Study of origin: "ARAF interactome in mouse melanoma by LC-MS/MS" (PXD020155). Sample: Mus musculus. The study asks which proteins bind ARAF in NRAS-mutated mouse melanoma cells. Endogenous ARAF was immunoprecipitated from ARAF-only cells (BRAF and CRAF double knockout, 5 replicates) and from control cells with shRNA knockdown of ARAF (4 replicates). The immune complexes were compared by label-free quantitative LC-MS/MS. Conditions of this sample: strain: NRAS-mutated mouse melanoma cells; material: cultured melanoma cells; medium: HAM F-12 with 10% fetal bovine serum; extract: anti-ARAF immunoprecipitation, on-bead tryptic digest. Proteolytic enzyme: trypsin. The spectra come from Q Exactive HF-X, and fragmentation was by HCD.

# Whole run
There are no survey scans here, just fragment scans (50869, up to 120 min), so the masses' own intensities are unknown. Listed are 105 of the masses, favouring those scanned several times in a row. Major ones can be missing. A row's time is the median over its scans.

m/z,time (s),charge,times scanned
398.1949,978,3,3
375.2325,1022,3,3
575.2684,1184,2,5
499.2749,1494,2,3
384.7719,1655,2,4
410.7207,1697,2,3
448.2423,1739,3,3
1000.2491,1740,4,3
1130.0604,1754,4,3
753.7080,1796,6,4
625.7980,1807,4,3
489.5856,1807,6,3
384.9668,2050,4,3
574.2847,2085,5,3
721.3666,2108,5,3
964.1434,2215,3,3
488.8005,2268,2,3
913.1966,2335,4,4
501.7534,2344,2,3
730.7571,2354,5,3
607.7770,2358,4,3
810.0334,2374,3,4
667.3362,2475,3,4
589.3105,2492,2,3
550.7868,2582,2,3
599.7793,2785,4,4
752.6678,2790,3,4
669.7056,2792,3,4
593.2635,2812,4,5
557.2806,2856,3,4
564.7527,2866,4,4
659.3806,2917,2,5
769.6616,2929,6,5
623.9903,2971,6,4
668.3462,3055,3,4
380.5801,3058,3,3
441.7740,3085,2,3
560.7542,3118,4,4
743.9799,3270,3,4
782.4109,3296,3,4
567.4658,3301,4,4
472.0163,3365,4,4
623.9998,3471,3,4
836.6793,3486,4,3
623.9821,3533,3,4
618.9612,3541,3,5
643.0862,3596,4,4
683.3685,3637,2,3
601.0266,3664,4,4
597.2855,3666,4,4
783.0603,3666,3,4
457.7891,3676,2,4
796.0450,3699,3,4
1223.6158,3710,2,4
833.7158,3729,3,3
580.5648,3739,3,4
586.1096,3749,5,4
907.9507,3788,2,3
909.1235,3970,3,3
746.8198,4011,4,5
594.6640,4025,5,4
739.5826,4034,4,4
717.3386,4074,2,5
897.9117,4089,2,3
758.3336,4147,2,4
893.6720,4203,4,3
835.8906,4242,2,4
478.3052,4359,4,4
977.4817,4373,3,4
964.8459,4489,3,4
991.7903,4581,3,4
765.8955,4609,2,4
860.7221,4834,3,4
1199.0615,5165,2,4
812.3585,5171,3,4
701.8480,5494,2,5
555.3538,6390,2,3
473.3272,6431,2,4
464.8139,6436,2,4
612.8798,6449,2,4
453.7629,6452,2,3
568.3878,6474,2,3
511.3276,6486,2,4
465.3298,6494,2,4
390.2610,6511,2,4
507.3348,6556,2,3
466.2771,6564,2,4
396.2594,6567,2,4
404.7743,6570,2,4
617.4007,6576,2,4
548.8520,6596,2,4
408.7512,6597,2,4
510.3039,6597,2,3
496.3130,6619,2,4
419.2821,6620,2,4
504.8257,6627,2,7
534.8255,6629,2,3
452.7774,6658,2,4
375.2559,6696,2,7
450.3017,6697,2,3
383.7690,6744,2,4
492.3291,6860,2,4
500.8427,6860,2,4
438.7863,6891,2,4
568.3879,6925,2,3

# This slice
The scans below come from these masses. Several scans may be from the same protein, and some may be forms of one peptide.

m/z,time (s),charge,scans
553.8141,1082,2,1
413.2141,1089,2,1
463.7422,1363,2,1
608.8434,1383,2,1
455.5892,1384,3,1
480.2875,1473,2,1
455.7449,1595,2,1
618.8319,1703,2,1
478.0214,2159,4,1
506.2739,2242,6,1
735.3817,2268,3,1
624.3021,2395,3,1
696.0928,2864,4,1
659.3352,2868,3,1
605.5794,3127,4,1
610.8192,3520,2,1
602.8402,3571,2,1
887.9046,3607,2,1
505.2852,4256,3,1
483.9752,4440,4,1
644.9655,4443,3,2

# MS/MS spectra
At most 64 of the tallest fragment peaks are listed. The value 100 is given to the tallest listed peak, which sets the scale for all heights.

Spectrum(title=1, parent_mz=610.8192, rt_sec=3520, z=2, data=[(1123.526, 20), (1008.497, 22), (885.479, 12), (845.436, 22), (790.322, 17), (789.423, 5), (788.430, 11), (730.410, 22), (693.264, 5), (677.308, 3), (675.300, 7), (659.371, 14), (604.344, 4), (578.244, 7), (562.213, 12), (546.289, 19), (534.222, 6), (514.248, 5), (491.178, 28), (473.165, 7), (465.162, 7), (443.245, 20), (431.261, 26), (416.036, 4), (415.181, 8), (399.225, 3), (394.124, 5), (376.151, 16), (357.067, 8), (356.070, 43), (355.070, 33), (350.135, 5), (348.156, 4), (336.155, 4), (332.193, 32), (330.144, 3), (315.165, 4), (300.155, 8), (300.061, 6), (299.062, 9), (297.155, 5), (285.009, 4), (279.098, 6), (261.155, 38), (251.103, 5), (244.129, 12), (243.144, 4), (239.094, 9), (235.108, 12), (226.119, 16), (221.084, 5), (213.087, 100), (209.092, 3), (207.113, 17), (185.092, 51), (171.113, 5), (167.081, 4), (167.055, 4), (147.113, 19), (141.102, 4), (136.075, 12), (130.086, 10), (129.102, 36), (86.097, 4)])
Marked peaks: 147.11 y1, 261.16 y2, 604.34 y5, 788.43 y7, 885.48 y8, 443.25 y8^2+, 235.11 b2, 336.16 b3, 129.10 y1-H2O, 130.09 y1-NH3, 243.14 y2-H2O, 244.13 y2-NH3, 207.11 a2
Top hit: SFTPPSPFVNK (99%)
From: Ubinuclein-1 (Ubn1, Q4G0F8)

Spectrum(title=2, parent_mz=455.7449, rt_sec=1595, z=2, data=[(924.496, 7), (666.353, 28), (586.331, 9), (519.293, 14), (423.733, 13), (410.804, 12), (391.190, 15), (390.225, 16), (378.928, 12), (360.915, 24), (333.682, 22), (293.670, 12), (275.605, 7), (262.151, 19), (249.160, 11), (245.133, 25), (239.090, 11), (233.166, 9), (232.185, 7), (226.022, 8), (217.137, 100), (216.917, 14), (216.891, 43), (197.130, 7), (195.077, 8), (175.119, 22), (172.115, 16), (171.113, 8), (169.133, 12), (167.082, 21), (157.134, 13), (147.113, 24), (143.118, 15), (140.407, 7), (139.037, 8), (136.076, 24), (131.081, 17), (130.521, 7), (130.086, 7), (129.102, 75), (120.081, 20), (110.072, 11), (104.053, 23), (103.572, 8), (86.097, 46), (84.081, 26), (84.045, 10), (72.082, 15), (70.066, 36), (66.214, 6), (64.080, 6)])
Marked peaks: 175.12 y1, 262.15 y2, 391.19 y3, 519.29 y4, 666.35 y5, 333.68 y5^2+, 390.23 y6^2+, 245.13 b2, 217.14 a2, 84.05 imm E-H2O, 84.08 imm K-NH3, 86.10 imm L/I, 104.05 imm M, 120.08 imm F
Top hit: MLFKESR (99%)
From: Ubinuclein-2 (Ubn2, Q80WC1)

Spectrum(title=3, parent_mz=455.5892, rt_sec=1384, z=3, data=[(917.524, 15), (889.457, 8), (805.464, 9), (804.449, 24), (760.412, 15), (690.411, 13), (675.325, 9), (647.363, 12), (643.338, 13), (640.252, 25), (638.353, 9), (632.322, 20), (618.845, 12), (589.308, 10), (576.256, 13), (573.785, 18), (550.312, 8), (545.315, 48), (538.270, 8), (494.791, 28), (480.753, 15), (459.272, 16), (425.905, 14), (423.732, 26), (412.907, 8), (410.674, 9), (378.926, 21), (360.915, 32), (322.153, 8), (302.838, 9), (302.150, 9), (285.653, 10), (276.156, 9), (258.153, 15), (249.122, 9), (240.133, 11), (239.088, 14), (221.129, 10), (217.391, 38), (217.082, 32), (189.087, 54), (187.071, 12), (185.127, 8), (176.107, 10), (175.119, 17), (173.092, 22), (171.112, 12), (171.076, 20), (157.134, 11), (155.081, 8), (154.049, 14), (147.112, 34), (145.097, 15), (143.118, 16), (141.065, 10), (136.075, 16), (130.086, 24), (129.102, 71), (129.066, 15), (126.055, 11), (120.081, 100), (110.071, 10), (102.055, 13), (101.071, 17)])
Marked peaks: 147.11 y1, 690.41 y6, 804.45 y7, 917.52 y8, 459.27 y8^2+, 494.79 y9^2+, 545.32 y10^2+, 618.85 y11^2+, 647.36 y12^2+, 129.07 b2, 129.10 y1-H2O, 130.09 y1-NH3, 638.35 y12-H2O^2+, 101.07 a2, 102.06 imm E, 120.08 imm F
Top hit: AGFTALNASKEKK (99%)
From: Ubinuclein-1 (Ubn1, Q4G0F8)

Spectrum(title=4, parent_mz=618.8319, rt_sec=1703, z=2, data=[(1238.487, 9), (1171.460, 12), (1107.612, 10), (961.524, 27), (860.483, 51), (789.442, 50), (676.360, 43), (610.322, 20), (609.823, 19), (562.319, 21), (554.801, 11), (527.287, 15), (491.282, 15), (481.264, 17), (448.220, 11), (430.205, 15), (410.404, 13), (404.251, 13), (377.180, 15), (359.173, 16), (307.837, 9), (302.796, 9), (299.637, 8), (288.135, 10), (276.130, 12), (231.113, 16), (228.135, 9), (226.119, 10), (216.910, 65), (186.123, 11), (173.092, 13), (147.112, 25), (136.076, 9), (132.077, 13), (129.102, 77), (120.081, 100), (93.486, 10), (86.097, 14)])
Against scan 3, this peptide measures about 128.10 Da lighter. Shared peaks include that scan's y1. Moved by the same mass, divided by the ion's charge: scan 3's y6 to 562.32 (y5 here), y7 to 676.36 (y6 here), y8 to 789.44 (y7 here), y11^2+ to 554.80 (y10^2+ here).
Marked peaks: 147.11 y1, 404.25 y3, 491.28 y4, 562.32 y5, 676.36 y6, 789.44 y7, 860.48 y8, 554.80 y10^2+, 276.13 b3, 377.18 b4, 448.22 b5, 961.52 b10, 481.26 b10^2+, 129.10 y1-H2O, 359.17 b4-H2O, 430.21 b5-H2O, 609.82 prec-H2O^2+, 610.32 prec-NH3^2+, 173.09 internal-TA, 228.14 internal-LN, 86.10 imm L/I, 120.08 imm F
Top hit: AGFTALNASKEK (99%)
From: Ubinuclein-1 (Ubn1, Q4G0F8)

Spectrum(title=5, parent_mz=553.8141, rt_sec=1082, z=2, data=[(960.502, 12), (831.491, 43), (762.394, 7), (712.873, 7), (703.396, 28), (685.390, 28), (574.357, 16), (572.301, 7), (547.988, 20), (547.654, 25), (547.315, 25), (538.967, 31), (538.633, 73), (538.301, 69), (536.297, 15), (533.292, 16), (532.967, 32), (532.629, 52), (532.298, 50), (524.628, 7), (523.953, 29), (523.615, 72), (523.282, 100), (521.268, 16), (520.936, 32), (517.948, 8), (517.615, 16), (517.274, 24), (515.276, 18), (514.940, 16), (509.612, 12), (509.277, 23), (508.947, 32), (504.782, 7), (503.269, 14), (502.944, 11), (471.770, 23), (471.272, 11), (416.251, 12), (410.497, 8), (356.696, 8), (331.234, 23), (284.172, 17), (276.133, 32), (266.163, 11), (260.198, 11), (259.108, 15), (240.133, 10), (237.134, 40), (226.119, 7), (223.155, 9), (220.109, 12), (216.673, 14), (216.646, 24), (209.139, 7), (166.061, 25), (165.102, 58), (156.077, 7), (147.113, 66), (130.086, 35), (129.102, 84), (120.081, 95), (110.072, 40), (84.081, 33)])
Marked peaks: 147.11 y1, 260.20 y2, 331.23 y3, 574.36 y5, 703.40 y6, 831.49 y7, 416.25 y7^2+, 276.13 b2, 960.50 b8, 129.10 y1-H2O, 130.09 y1-NH3, 685.39 y6-H2O, 471.27 y8-H2O^2+, 471.77 y8-NH3^2+, 259.11 b2-NH3, 84.08 imm K-NH3, 120.08 imm F
Top hit: FQKEKDALK (99%)
From: Ubinuclein-2 (Ubn2, Q80WC1)

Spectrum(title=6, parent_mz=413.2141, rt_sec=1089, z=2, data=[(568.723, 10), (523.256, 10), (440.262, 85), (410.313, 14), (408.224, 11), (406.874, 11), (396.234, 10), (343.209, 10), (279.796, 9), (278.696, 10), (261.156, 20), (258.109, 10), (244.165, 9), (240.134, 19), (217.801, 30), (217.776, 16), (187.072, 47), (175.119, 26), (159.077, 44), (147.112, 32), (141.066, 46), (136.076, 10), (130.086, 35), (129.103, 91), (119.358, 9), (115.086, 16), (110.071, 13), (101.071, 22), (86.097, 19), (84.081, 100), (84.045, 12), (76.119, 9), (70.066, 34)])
Marked peaks: 175.12 y1, 343.21 y3, 440.26 y4, 187.07 b2, 258.11 b3, 159.08 a2, 70.07 imm P, 84.05 imm Q-NH3, 101.07 imm Q
Top hit: ADAQPPAR (98%)
From: Ubinuclein-2 (Ubn2, Q80WC1)

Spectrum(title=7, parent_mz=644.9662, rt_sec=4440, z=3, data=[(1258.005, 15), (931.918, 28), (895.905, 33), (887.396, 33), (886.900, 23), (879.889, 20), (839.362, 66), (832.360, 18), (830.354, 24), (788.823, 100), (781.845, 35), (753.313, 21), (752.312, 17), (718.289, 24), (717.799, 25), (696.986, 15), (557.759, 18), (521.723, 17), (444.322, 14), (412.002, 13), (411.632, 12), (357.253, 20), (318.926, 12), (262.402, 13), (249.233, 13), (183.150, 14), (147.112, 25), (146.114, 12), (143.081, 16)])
Marked peaks: 147.11 y1, 357.25 y3, 557.76 y10^2+, 781.85 y13^2+, 839.36 y14^2+, 895.91 y15^2+, 143.08 b2, 788.82 b14^2+, 830.35 y14-H2O^2+, 886.90 y15-H2O^2+, 887.40 y15-NH3^2+
Top hit: AAIDWFDGKEFSGNPIK and a calcium ion in place of two protons (+37.947 Da), position not fixed by the fragments (40%)
From: RNA-binding protein FUS (Fus, P56959), if the peptide is right

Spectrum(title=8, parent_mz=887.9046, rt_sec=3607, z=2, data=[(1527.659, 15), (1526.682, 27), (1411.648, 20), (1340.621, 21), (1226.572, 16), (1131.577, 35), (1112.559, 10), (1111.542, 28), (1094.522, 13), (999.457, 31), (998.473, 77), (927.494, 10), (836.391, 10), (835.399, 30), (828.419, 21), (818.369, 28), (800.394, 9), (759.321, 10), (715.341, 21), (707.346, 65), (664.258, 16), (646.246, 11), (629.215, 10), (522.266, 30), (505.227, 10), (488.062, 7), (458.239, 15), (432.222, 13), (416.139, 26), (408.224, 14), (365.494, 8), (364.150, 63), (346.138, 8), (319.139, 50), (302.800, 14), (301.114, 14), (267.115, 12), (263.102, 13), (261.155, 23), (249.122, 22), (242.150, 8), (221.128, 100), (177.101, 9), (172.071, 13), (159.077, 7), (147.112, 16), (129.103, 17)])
Marked peaks: 147.11 y1, 261.16 y2, 408.22 y3, 522.27 y4, 707.35 y6, 835.40 y7, 998.47 y8, 1111.54 y9, 1226.57 y10, 1340.62 y11, 1411.65 y12, 1526.68 y13, 249.12 b2, 364.15 b3, 664.26 b6, 129.10 y1-H2O, 818.37 y7-NH3, 1094.52 y9-NH3, 346.14 b3-H2O, 646.25 b6-H2O, 759.32 b7-H2O, 221.13 a2, 263.10 internal-FD, 301.11 internal-DAN, 416.14 internal-DAND
Top hit: TFDANDLYQGQNFNK (99%)
From: Rho guanine nucleotide exchange factor 7 (Arhgef7, Q9ES28)

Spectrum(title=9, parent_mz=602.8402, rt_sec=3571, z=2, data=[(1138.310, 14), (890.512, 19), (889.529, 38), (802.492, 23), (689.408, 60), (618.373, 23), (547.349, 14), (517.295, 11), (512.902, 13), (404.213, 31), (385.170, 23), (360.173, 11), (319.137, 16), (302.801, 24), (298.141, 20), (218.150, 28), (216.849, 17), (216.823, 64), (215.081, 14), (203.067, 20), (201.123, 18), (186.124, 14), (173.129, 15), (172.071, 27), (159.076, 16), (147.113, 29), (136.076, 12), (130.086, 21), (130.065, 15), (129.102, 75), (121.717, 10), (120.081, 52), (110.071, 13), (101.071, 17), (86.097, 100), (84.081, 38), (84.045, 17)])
Marked peaks: 147.11 y1, 547.35 y4, 618.37 y5, 689.41 y6, 802.49 y7, 889.53 y8, 203.07 b2, 129.10 y1-H2O, 130.09 y1-NH3, 298.14 b3-H2O, 385.17 b4-H2O, 84.08 imm K-NH3, 86.10 imm L/I
Top hit: DSLSLAAMIRK (99%)
From: Ubinuclein-2 (Ubn2, Q80WC1)

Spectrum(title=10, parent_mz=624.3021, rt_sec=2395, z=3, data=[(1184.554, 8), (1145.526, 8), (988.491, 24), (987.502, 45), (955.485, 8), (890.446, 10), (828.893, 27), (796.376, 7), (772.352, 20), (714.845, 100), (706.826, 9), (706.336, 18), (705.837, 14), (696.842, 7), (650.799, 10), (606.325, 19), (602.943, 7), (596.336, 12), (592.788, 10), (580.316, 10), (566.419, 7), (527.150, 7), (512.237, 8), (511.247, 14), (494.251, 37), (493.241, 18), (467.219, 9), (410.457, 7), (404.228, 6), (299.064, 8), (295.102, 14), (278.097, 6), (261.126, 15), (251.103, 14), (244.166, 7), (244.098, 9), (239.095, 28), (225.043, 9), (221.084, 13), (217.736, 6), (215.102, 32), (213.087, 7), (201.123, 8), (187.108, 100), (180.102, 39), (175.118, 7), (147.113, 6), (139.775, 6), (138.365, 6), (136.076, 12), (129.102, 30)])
Marked peaks: 147.11 y1, 955.49 y7, 1184.55 y9, 592.79 y9^2+, 714.85 y11^2+, 772.35 y12^2+, 828.89 y13^2+, 215.10 b2, 129.10 y1-H2O, 705.84 y11-H2O^2+, 706.34 y11-NH3^2+, 187.11 a2
Top hit: DVLDPFNDEEKERHK (90%)
From: Ubinuclein-1 (Ubn1, Q4G0F8)

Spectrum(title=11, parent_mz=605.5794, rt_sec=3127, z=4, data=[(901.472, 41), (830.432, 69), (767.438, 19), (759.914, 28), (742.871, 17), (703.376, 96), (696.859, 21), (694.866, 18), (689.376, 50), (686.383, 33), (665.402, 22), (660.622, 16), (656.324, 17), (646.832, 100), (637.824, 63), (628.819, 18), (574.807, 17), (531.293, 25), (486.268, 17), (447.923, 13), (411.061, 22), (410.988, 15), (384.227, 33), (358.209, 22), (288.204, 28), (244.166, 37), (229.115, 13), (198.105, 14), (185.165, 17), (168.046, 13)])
Marked peaks: 244.17 y2, 358.21 y3, 486.27 y4, 686.38 y6, 830.43 y8, 901.47 y9, 689.38 y21^3+, 531.29 b10^2+, 574.81 b11^2+, 646.83 b13^2+, 703.38 b14^2+, 759.91 b15^2+, 637.82 b13-H2O^2+, 694.87 b14-NH3^2+
Top hit: KPQDLAHTGISSGLIAGSSIQNPK (90%)
From: Ubinuclein-2 (Ubn2, Q80WC1)

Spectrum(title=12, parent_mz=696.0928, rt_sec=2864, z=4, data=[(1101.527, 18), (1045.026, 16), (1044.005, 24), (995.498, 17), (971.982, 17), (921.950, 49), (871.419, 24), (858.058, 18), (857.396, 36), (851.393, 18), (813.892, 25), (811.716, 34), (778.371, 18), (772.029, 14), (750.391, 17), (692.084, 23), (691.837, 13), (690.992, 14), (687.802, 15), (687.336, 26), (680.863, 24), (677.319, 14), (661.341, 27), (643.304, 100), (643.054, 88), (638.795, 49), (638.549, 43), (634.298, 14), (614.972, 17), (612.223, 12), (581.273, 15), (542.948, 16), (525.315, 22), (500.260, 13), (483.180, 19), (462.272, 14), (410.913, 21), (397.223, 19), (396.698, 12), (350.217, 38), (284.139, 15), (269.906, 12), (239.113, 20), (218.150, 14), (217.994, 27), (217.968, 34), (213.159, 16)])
Marked peaks: 218.15 y2, 462.27 y4, 680.86 y11^2+, 542.95 y13^3+, 871.42 y14^2+, 921.95 y15^2+, 614.97 y15^3+, 995.50 y16^2+, 1044.01 y17^2+, 1101.53 y18^2+, 643.05 y21^4+, 213.16 b2, 350.22 b3, 396.70 b7^2+, 677.32 b6-H2O, 691.84 prec-NH3^4+, 483.18 internal-HTED, 643.30 y21^4+ iso1, 692.08 prec-NH3^4+ iso1
Top hit: LVHTEDPFTDEHKERQEVEMLAK (99%)
From: Ubinuclein-2 (Ubn2, Q80WC1)

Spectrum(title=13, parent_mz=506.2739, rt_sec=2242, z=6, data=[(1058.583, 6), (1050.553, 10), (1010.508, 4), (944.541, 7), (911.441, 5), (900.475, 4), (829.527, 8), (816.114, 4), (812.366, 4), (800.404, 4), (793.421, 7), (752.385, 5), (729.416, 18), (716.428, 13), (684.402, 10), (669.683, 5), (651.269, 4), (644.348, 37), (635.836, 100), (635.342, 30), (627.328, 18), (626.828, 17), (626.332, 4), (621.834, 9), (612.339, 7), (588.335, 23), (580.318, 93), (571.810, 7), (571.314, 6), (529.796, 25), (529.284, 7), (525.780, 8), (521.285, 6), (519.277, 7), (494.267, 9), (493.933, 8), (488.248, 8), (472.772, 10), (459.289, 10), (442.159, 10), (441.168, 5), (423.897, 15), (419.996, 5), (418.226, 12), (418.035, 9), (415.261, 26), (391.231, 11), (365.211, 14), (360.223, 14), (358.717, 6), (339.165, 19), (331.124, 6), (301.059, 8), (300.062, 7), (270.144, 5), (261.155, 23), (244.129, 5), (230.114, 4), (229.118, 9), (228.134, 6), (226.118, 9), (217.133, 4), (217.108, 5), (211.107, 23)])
Marked peaks: 418.23 y4, 519.28 y5, 729.42 y7, 365.21 y7^2+, 1050.55 y10, 525.78 y10^2+, 793.42 y15^2+, 529.28 y15^3+, 1058.58 y20-H2O^2+, 270.14 b3-H2O
Top hit: VTSVSNPTIKPHSVPSHTLPSHPLTPSSK (60%)
From: Rho guanine nucleotide exchange factor 7 (Arhgef7, Q9ES28), if the peptide is right
Looks chimeric with: EVQTNDLKEVVNK, charge 3, m/z 505.94; its peaks: 229.12 b2, 261.16 y2, 360.22 y3, 459.29 y4, 588.34 y5, 716.43 y6, 944.54 y8

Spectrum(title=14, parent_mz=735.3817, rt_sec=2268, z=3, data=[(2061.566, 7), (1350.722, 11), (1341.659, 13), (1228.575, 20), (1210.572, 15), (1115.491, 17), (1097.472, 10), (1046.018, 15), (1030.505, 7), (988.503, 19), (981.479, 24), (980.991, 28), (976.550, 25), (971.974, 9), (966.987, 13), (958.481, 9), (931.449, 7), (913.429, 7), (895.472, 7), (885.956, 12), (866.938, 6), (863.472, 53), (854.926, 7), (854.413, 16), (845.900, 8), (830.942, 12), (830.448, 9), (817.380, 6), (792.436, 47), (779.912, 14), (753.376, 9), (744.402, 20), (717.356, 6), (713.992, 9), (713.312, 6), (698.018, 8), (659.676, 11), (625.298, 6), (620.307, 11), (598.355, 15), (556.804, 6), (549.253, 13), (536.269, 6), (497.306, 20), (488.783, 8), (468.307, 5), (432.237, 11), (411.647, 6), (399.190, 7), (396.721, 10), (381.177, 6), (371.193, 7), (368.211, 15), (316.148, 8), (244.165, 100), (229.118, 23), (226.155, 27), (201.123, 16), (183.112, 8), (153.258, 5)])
Marked peaks: 244.17 y2, 497.31 y5, 598.36 y6, 368.21 y7^2+, 792.44 y8, 396.72 y8^2+, 863.47 y9, 432.24 y9^2+, 976.55 y10, 488.78 y10^2+, 1350.72 y14, 744.40 y15^2+, 779.91 y16^2+, 830.45 y17^2+, 988.50 y20^2+, 1046.02 y21^2+, 229.12 b2, 316.15 b3, 854.41 b8, 1115.49 b11, 1228.58 b12, 1341.66 b13, 931.45 b19^2+, 980.99 b20^2+, 226.16 y2-H2O, 885.96 y18-NH3^2+, 399.19 b4-H2O, 1097.47 b11-H2O, 549.25 b11-H2O^2+, 1210.57 b12-H2O, 845.90 b17-NH3^2+, 971.97 b20-H2O^2+, 201.12 a2
Top hit: LDSTQTAHSSSLIAGHTGPVPK (99%)
From: Ubinuclein-2 (Ubn2, Q80WC1)

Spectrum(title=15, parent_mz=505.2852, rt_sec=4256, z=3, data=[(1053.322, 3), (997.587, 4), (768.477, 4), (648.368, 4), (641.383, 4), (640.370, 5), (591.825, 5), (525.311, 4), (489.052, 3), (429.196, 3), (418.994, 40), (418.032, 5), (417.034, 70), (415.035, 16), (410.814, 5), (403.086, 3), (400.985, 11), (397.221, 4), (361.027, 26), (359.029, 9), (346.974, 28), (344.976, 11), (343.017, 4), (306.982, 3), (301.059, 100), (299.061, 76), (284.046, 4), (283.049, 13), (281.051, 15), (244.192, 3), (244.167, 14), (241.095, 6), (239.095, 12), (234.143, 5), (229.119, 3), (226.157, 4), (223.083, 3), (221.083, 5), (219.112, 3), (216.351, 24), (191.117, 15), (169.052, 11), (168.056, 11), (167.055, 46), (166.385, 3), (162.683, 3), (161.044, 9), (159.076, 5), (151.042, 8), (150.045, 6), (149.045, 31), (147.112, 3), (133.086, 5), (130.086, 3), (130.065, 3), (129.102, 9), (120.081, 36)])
Marked peaks: 147.11 y1, 244.17 y2, 640.37 y5, 768.48 y6, 591.83 y10^2+, 648.37 y11^2+, 219.11 b2, 129.10 y1-H2O, 130.09 y1-NH3, 525.31 y9-H2O^2+, 191.12 a2, 120.08 imm F
Top hit: AFLDAEVKPLWPK (90%)
From: Ubinuclein-1 (Ubn1, Q4G0F8)

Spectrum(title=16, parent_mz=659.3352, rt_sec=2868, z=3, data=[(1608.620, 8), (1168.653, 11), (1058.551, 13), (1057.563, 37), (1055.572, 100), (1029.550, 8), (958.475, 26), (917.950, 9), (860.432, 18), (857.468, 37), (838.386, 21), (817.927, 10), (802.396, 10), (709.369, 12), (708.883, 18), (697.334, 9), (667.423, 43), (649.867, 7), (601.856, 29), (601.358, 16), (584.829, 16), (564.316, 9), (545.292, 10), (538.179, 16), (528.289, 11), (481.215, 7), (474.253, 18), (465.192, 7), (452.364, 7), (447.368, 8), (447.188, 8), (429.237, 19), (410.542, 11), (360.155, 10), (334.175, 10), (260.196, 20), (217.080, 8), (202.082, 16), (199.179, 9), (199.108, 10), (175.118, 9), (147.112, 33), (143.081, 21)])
Marked peaks: 147.11 y1, 474.25 y4, 545.29 y5, 857.47 y8, 429.24 y8^2+, 1055.57 y10, 528.29 y10^2+, 1168.65 y11, 584.83 y11^2+, 708.88 y13^2+, 860.43 y16^2+, 143.08 b2, 199.11 internal-PT, 202.08 internal-NS, 217.08 internal-SE, 465.19 internal-SEFT
Top hit: AANSSEFTLPTPSKAPTEK (99%)
From: Ubinuclein-1 (Ubn1, Q4G0F8)

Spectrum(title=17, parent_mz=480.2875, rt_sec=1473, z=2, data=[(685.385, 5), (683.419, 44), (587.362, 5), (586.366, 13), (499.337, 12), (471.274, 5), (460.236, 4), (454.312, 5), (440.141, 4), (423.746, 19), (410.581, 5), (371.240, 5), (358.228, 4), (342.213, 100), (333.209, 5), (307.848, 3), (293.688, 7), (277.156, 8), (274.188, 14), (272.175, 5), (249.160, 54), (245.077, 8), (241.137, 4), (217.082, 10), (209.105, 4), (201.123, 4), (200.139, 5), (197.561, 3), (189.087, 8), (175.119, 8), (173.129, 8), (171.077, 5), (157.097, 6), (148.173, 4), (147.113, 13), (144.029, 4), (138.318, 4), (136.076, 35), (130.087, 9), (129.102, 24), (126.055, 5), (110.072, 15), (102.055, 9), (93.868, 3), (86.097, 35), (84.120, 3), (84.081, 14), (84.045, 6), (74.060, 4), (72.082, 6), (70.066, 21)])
Marked peaks: 175.12 y1, 272.18 y2, 371.24 y3, 499.34 y4, 586.37 y5, 293.69 y5^2+, 683.42 y6, 342.21 y6^2+, 423.75 y7^2+, 277.16 b2, 333.21 y6-H2O^2+, 249.16 a2, 70.07 imm P, 72.08 imm V, 84.08 imm K-NH3, 86.10 imm L/I, 136.08 imm Y
Top hit: IYPSKVPR (99%)
From: WAS/WASL-interacting protein family member 3 (Wipf3, P0C7L0)

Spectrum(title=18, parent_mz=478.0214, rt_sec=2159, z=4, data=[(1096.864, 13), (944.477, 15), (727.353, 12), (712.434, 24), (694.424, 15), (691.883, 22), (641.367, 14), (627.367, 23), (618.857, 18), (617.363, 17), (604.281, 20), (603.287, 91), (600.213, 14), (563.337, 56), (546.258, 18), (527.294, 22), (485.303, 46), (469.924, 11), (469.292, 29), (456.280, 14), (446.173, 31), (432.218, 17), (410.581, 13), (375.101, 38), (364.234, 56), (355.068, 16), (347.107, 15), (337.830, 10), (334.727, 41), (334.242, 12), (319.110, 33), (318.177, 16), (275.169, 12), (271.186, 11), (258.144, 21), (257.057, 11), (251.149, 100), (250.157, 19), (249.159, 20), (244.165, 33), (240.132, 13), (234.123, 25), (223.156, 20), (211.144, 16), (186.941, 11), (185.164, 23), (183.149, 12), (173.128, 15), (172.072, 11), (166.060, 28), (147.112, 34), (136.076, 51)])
Marked peaks: 147.11 y1, 275.17 y2, 485.30 y4, 563.34 y10^2+, 627.37 y11^2+, 691.88 y12^2+, 251.15 b2, 364.23 b3, 527.29 b4, 258.14 y2-NH3, 618.86 y11-NH3^2+, 223.16 a2, 136.08 imm Y
Top hit: LHLYEQGGRLKEPLQK (99%)
From: Ubinuclein-1 (Ubn1, Q4G0F8)

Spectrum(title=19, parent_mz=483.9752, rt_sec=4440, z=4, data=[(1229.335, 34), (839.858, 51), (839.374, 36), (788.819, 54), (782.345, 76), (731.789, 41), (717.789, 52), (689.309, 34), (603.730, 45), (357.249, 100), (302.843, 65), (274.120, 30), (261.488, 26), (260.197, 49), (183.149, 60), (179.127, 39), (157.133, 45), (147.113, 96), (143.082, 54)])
Marked peaks: 147.11 y1, 260.20 y2, 357.25 y3, 179.13 y3^2+, 839.37 y14^2+, 143.08 b2, 731.79 b13^2+, 788.82 b14^2+
Top hit: AAIDWFDGKEFSGNPIK + a calcium ion in place of two protons (+37.947 Da) (site open) (40%)
From: RNA-binding protein FUS (Fus, P56959), if the peptide is right

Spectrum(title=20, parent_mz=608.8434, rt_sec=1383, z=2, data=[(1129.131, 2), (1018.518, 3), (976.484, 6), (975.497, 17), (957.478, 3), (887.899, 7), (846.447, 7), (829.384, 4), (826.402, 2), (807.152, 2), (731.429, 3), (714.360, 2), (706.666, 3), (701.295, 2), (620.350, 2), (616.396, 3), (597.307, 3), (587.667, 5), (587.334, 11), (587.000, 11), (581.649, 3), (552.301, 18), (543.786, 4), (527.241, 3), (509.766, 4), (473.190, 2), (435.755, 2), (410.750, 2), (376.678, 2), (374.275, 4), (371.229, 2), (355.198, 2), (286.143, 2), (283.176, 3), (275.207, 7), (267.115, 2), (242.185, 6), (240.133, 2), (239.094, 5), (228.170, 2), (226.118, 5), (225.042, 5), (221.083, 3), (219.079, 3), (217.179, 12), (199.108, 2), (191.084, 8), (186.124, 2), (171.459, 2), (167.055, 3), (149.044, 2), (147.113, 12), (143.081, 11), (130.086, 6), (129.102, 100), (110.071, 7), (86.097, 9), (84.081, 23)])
Marked peaks: 147.11 y1, 275.21 y2, 374.28 y3, 616.40 y5, 731.43 y6, 846.45 y7, 975.50 y8, 552.30 y9^2+, 242.19 b2, 371.23 b3, 714.36 b6, 129.10 y1-H2O, 130.09 y1-NH3, 957.48 y8-H2O, 543.79 y9-NH3^2+, 473.19 internal-EDDI, 84.08 imm K-NH3, 86.10 imm L/I
Top hit: IKEDDIEVKK (99%)
From: Ubinuclein-2 (Ubn2, Q80WC1)

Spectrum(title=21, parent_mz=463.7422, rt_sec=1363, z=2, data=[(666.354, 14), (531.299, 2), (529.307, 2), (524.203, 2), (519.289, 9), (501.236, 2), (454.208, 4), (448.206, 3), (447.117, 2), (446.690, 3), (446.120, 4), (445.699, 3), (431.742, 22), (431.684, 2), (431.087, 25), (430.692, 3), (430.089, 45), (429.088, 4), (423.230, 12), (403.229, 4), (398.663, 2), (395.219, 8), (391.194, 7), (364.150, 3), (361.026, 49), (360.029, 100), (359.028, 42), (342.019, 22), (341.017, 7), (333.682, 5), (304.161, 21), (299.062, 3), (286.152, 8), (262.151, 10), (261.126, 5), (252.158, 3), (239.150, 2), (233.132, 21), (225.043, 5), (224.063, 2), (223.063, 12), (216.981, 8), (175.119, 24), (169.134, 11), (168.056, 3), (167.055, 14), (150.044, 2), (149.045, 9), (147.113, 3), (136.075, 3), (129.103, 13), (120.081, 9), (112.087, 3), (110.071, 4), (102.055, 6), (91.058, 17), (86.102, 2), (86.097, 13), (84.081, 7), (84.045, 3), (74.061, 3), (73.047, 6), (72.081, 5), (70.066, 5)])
Compared with scan 2, the neutral mass is about 15.99 Da heavier. Recurring here: that scan's y1, y2, y3, y4, y5 and y5^2+. Moved by the same mass: scan 2's b2 to 261.13.
Marked peaks: 175.12 y1, 262.15 y2, 391.19 y3, 519.29 y4, 666.35 y5, 333.68 y5^2+, 261.13 b2, 233.13 a2, 431.74 prec-CH4SO^2+, 84.05 imm E-H2O, 84.08 imm K-NH3, 86.10 imm L/I, 102.06 imm E, 112.09 imm R-NH3, 120.08 imm F
Top hit: M[Oxidation]LFKESR (99%)
From: Ubinuclein-2 (Ubn2, Q80WC1)

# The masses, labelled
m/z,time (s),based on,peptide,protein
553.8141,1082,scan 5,FQKEKDALK,Ubn2
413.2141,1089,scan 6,ADAQPPAR,Ubn2
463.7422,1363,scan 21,M[Oxidation]LFKESR,Ubn2
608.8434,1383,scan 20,IKEDDIEVKK,Ubn2
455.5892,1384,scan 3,AGFTALNASKEKK,Ubn1
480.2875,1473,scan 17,IYPSKVPR,Wipf3
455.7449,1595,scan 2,MLFKESR,Ubn2
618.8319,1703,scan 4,AGFTALNASKEK,Ubn1
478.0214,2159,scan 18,LHLYEQGGRLKEPLQK,Ubn1
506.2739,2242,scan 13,VTSVSNPTIKPHSVPSHTLPSHPLTPSSK (uncertain),"Arhgef7, if the peptide is right"
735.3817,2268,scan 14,LDSTQTAHSSSLIAGHTGPVPK,Ubn2
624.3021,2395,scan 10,DVLDPFNDEEKERHK,Ubn1
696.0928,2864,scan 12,LVHTEDPFTDEHKERQEVEMLAK,Ubn2
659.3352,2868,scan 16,AANSSEFTLPTPSKAPTEK,Ubn1
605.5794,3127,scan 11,KPQDLAHTGISSGLIAGSSIQNPK,Ubn2
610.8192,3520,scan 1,SFTPPSPFVNK,Ubn1
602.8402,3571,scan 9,DSLSLAAMIRK,Ubn2
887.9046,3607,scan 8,TFDANDLYQGQNFNK,Arhgef7
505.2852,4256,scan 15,AFLDAEVKPLWPK,Ubn1
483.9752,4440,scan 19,AAIDWFDGKEFSGNPIK with a calcium ion in place of two protons (+37.947 Da); the site is not settled (only a guess),"Fus, if the peptide is right"
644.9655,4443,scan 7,"AAIDWFDGKEFSGNPIK, carrying a calcium ion in place of two protons (+37.947 Da) at an undetermined site (only a guess)","Fus, if the peptide is right"

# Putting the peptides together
- Scans 1, 3, 4, 10, 15, 16 and 18: 7 peptides of Ubinuclein-1 (Ubn1, Q4G0F8). These scans cover residues 86-100, 223-235, 432-447, 551-563, 687-705 and 816-826 of its 1135 residues.
- Scans 2, 5, 6, 9, 11, 12, 14, 20 and 21: 8 peptides of Ubinuclein-2 (Ubn2, Q80WC1). These scans cover residues 49-56, 145-167, 257-266, 306-325, 645-651 and 790-835 of its 1314 residues.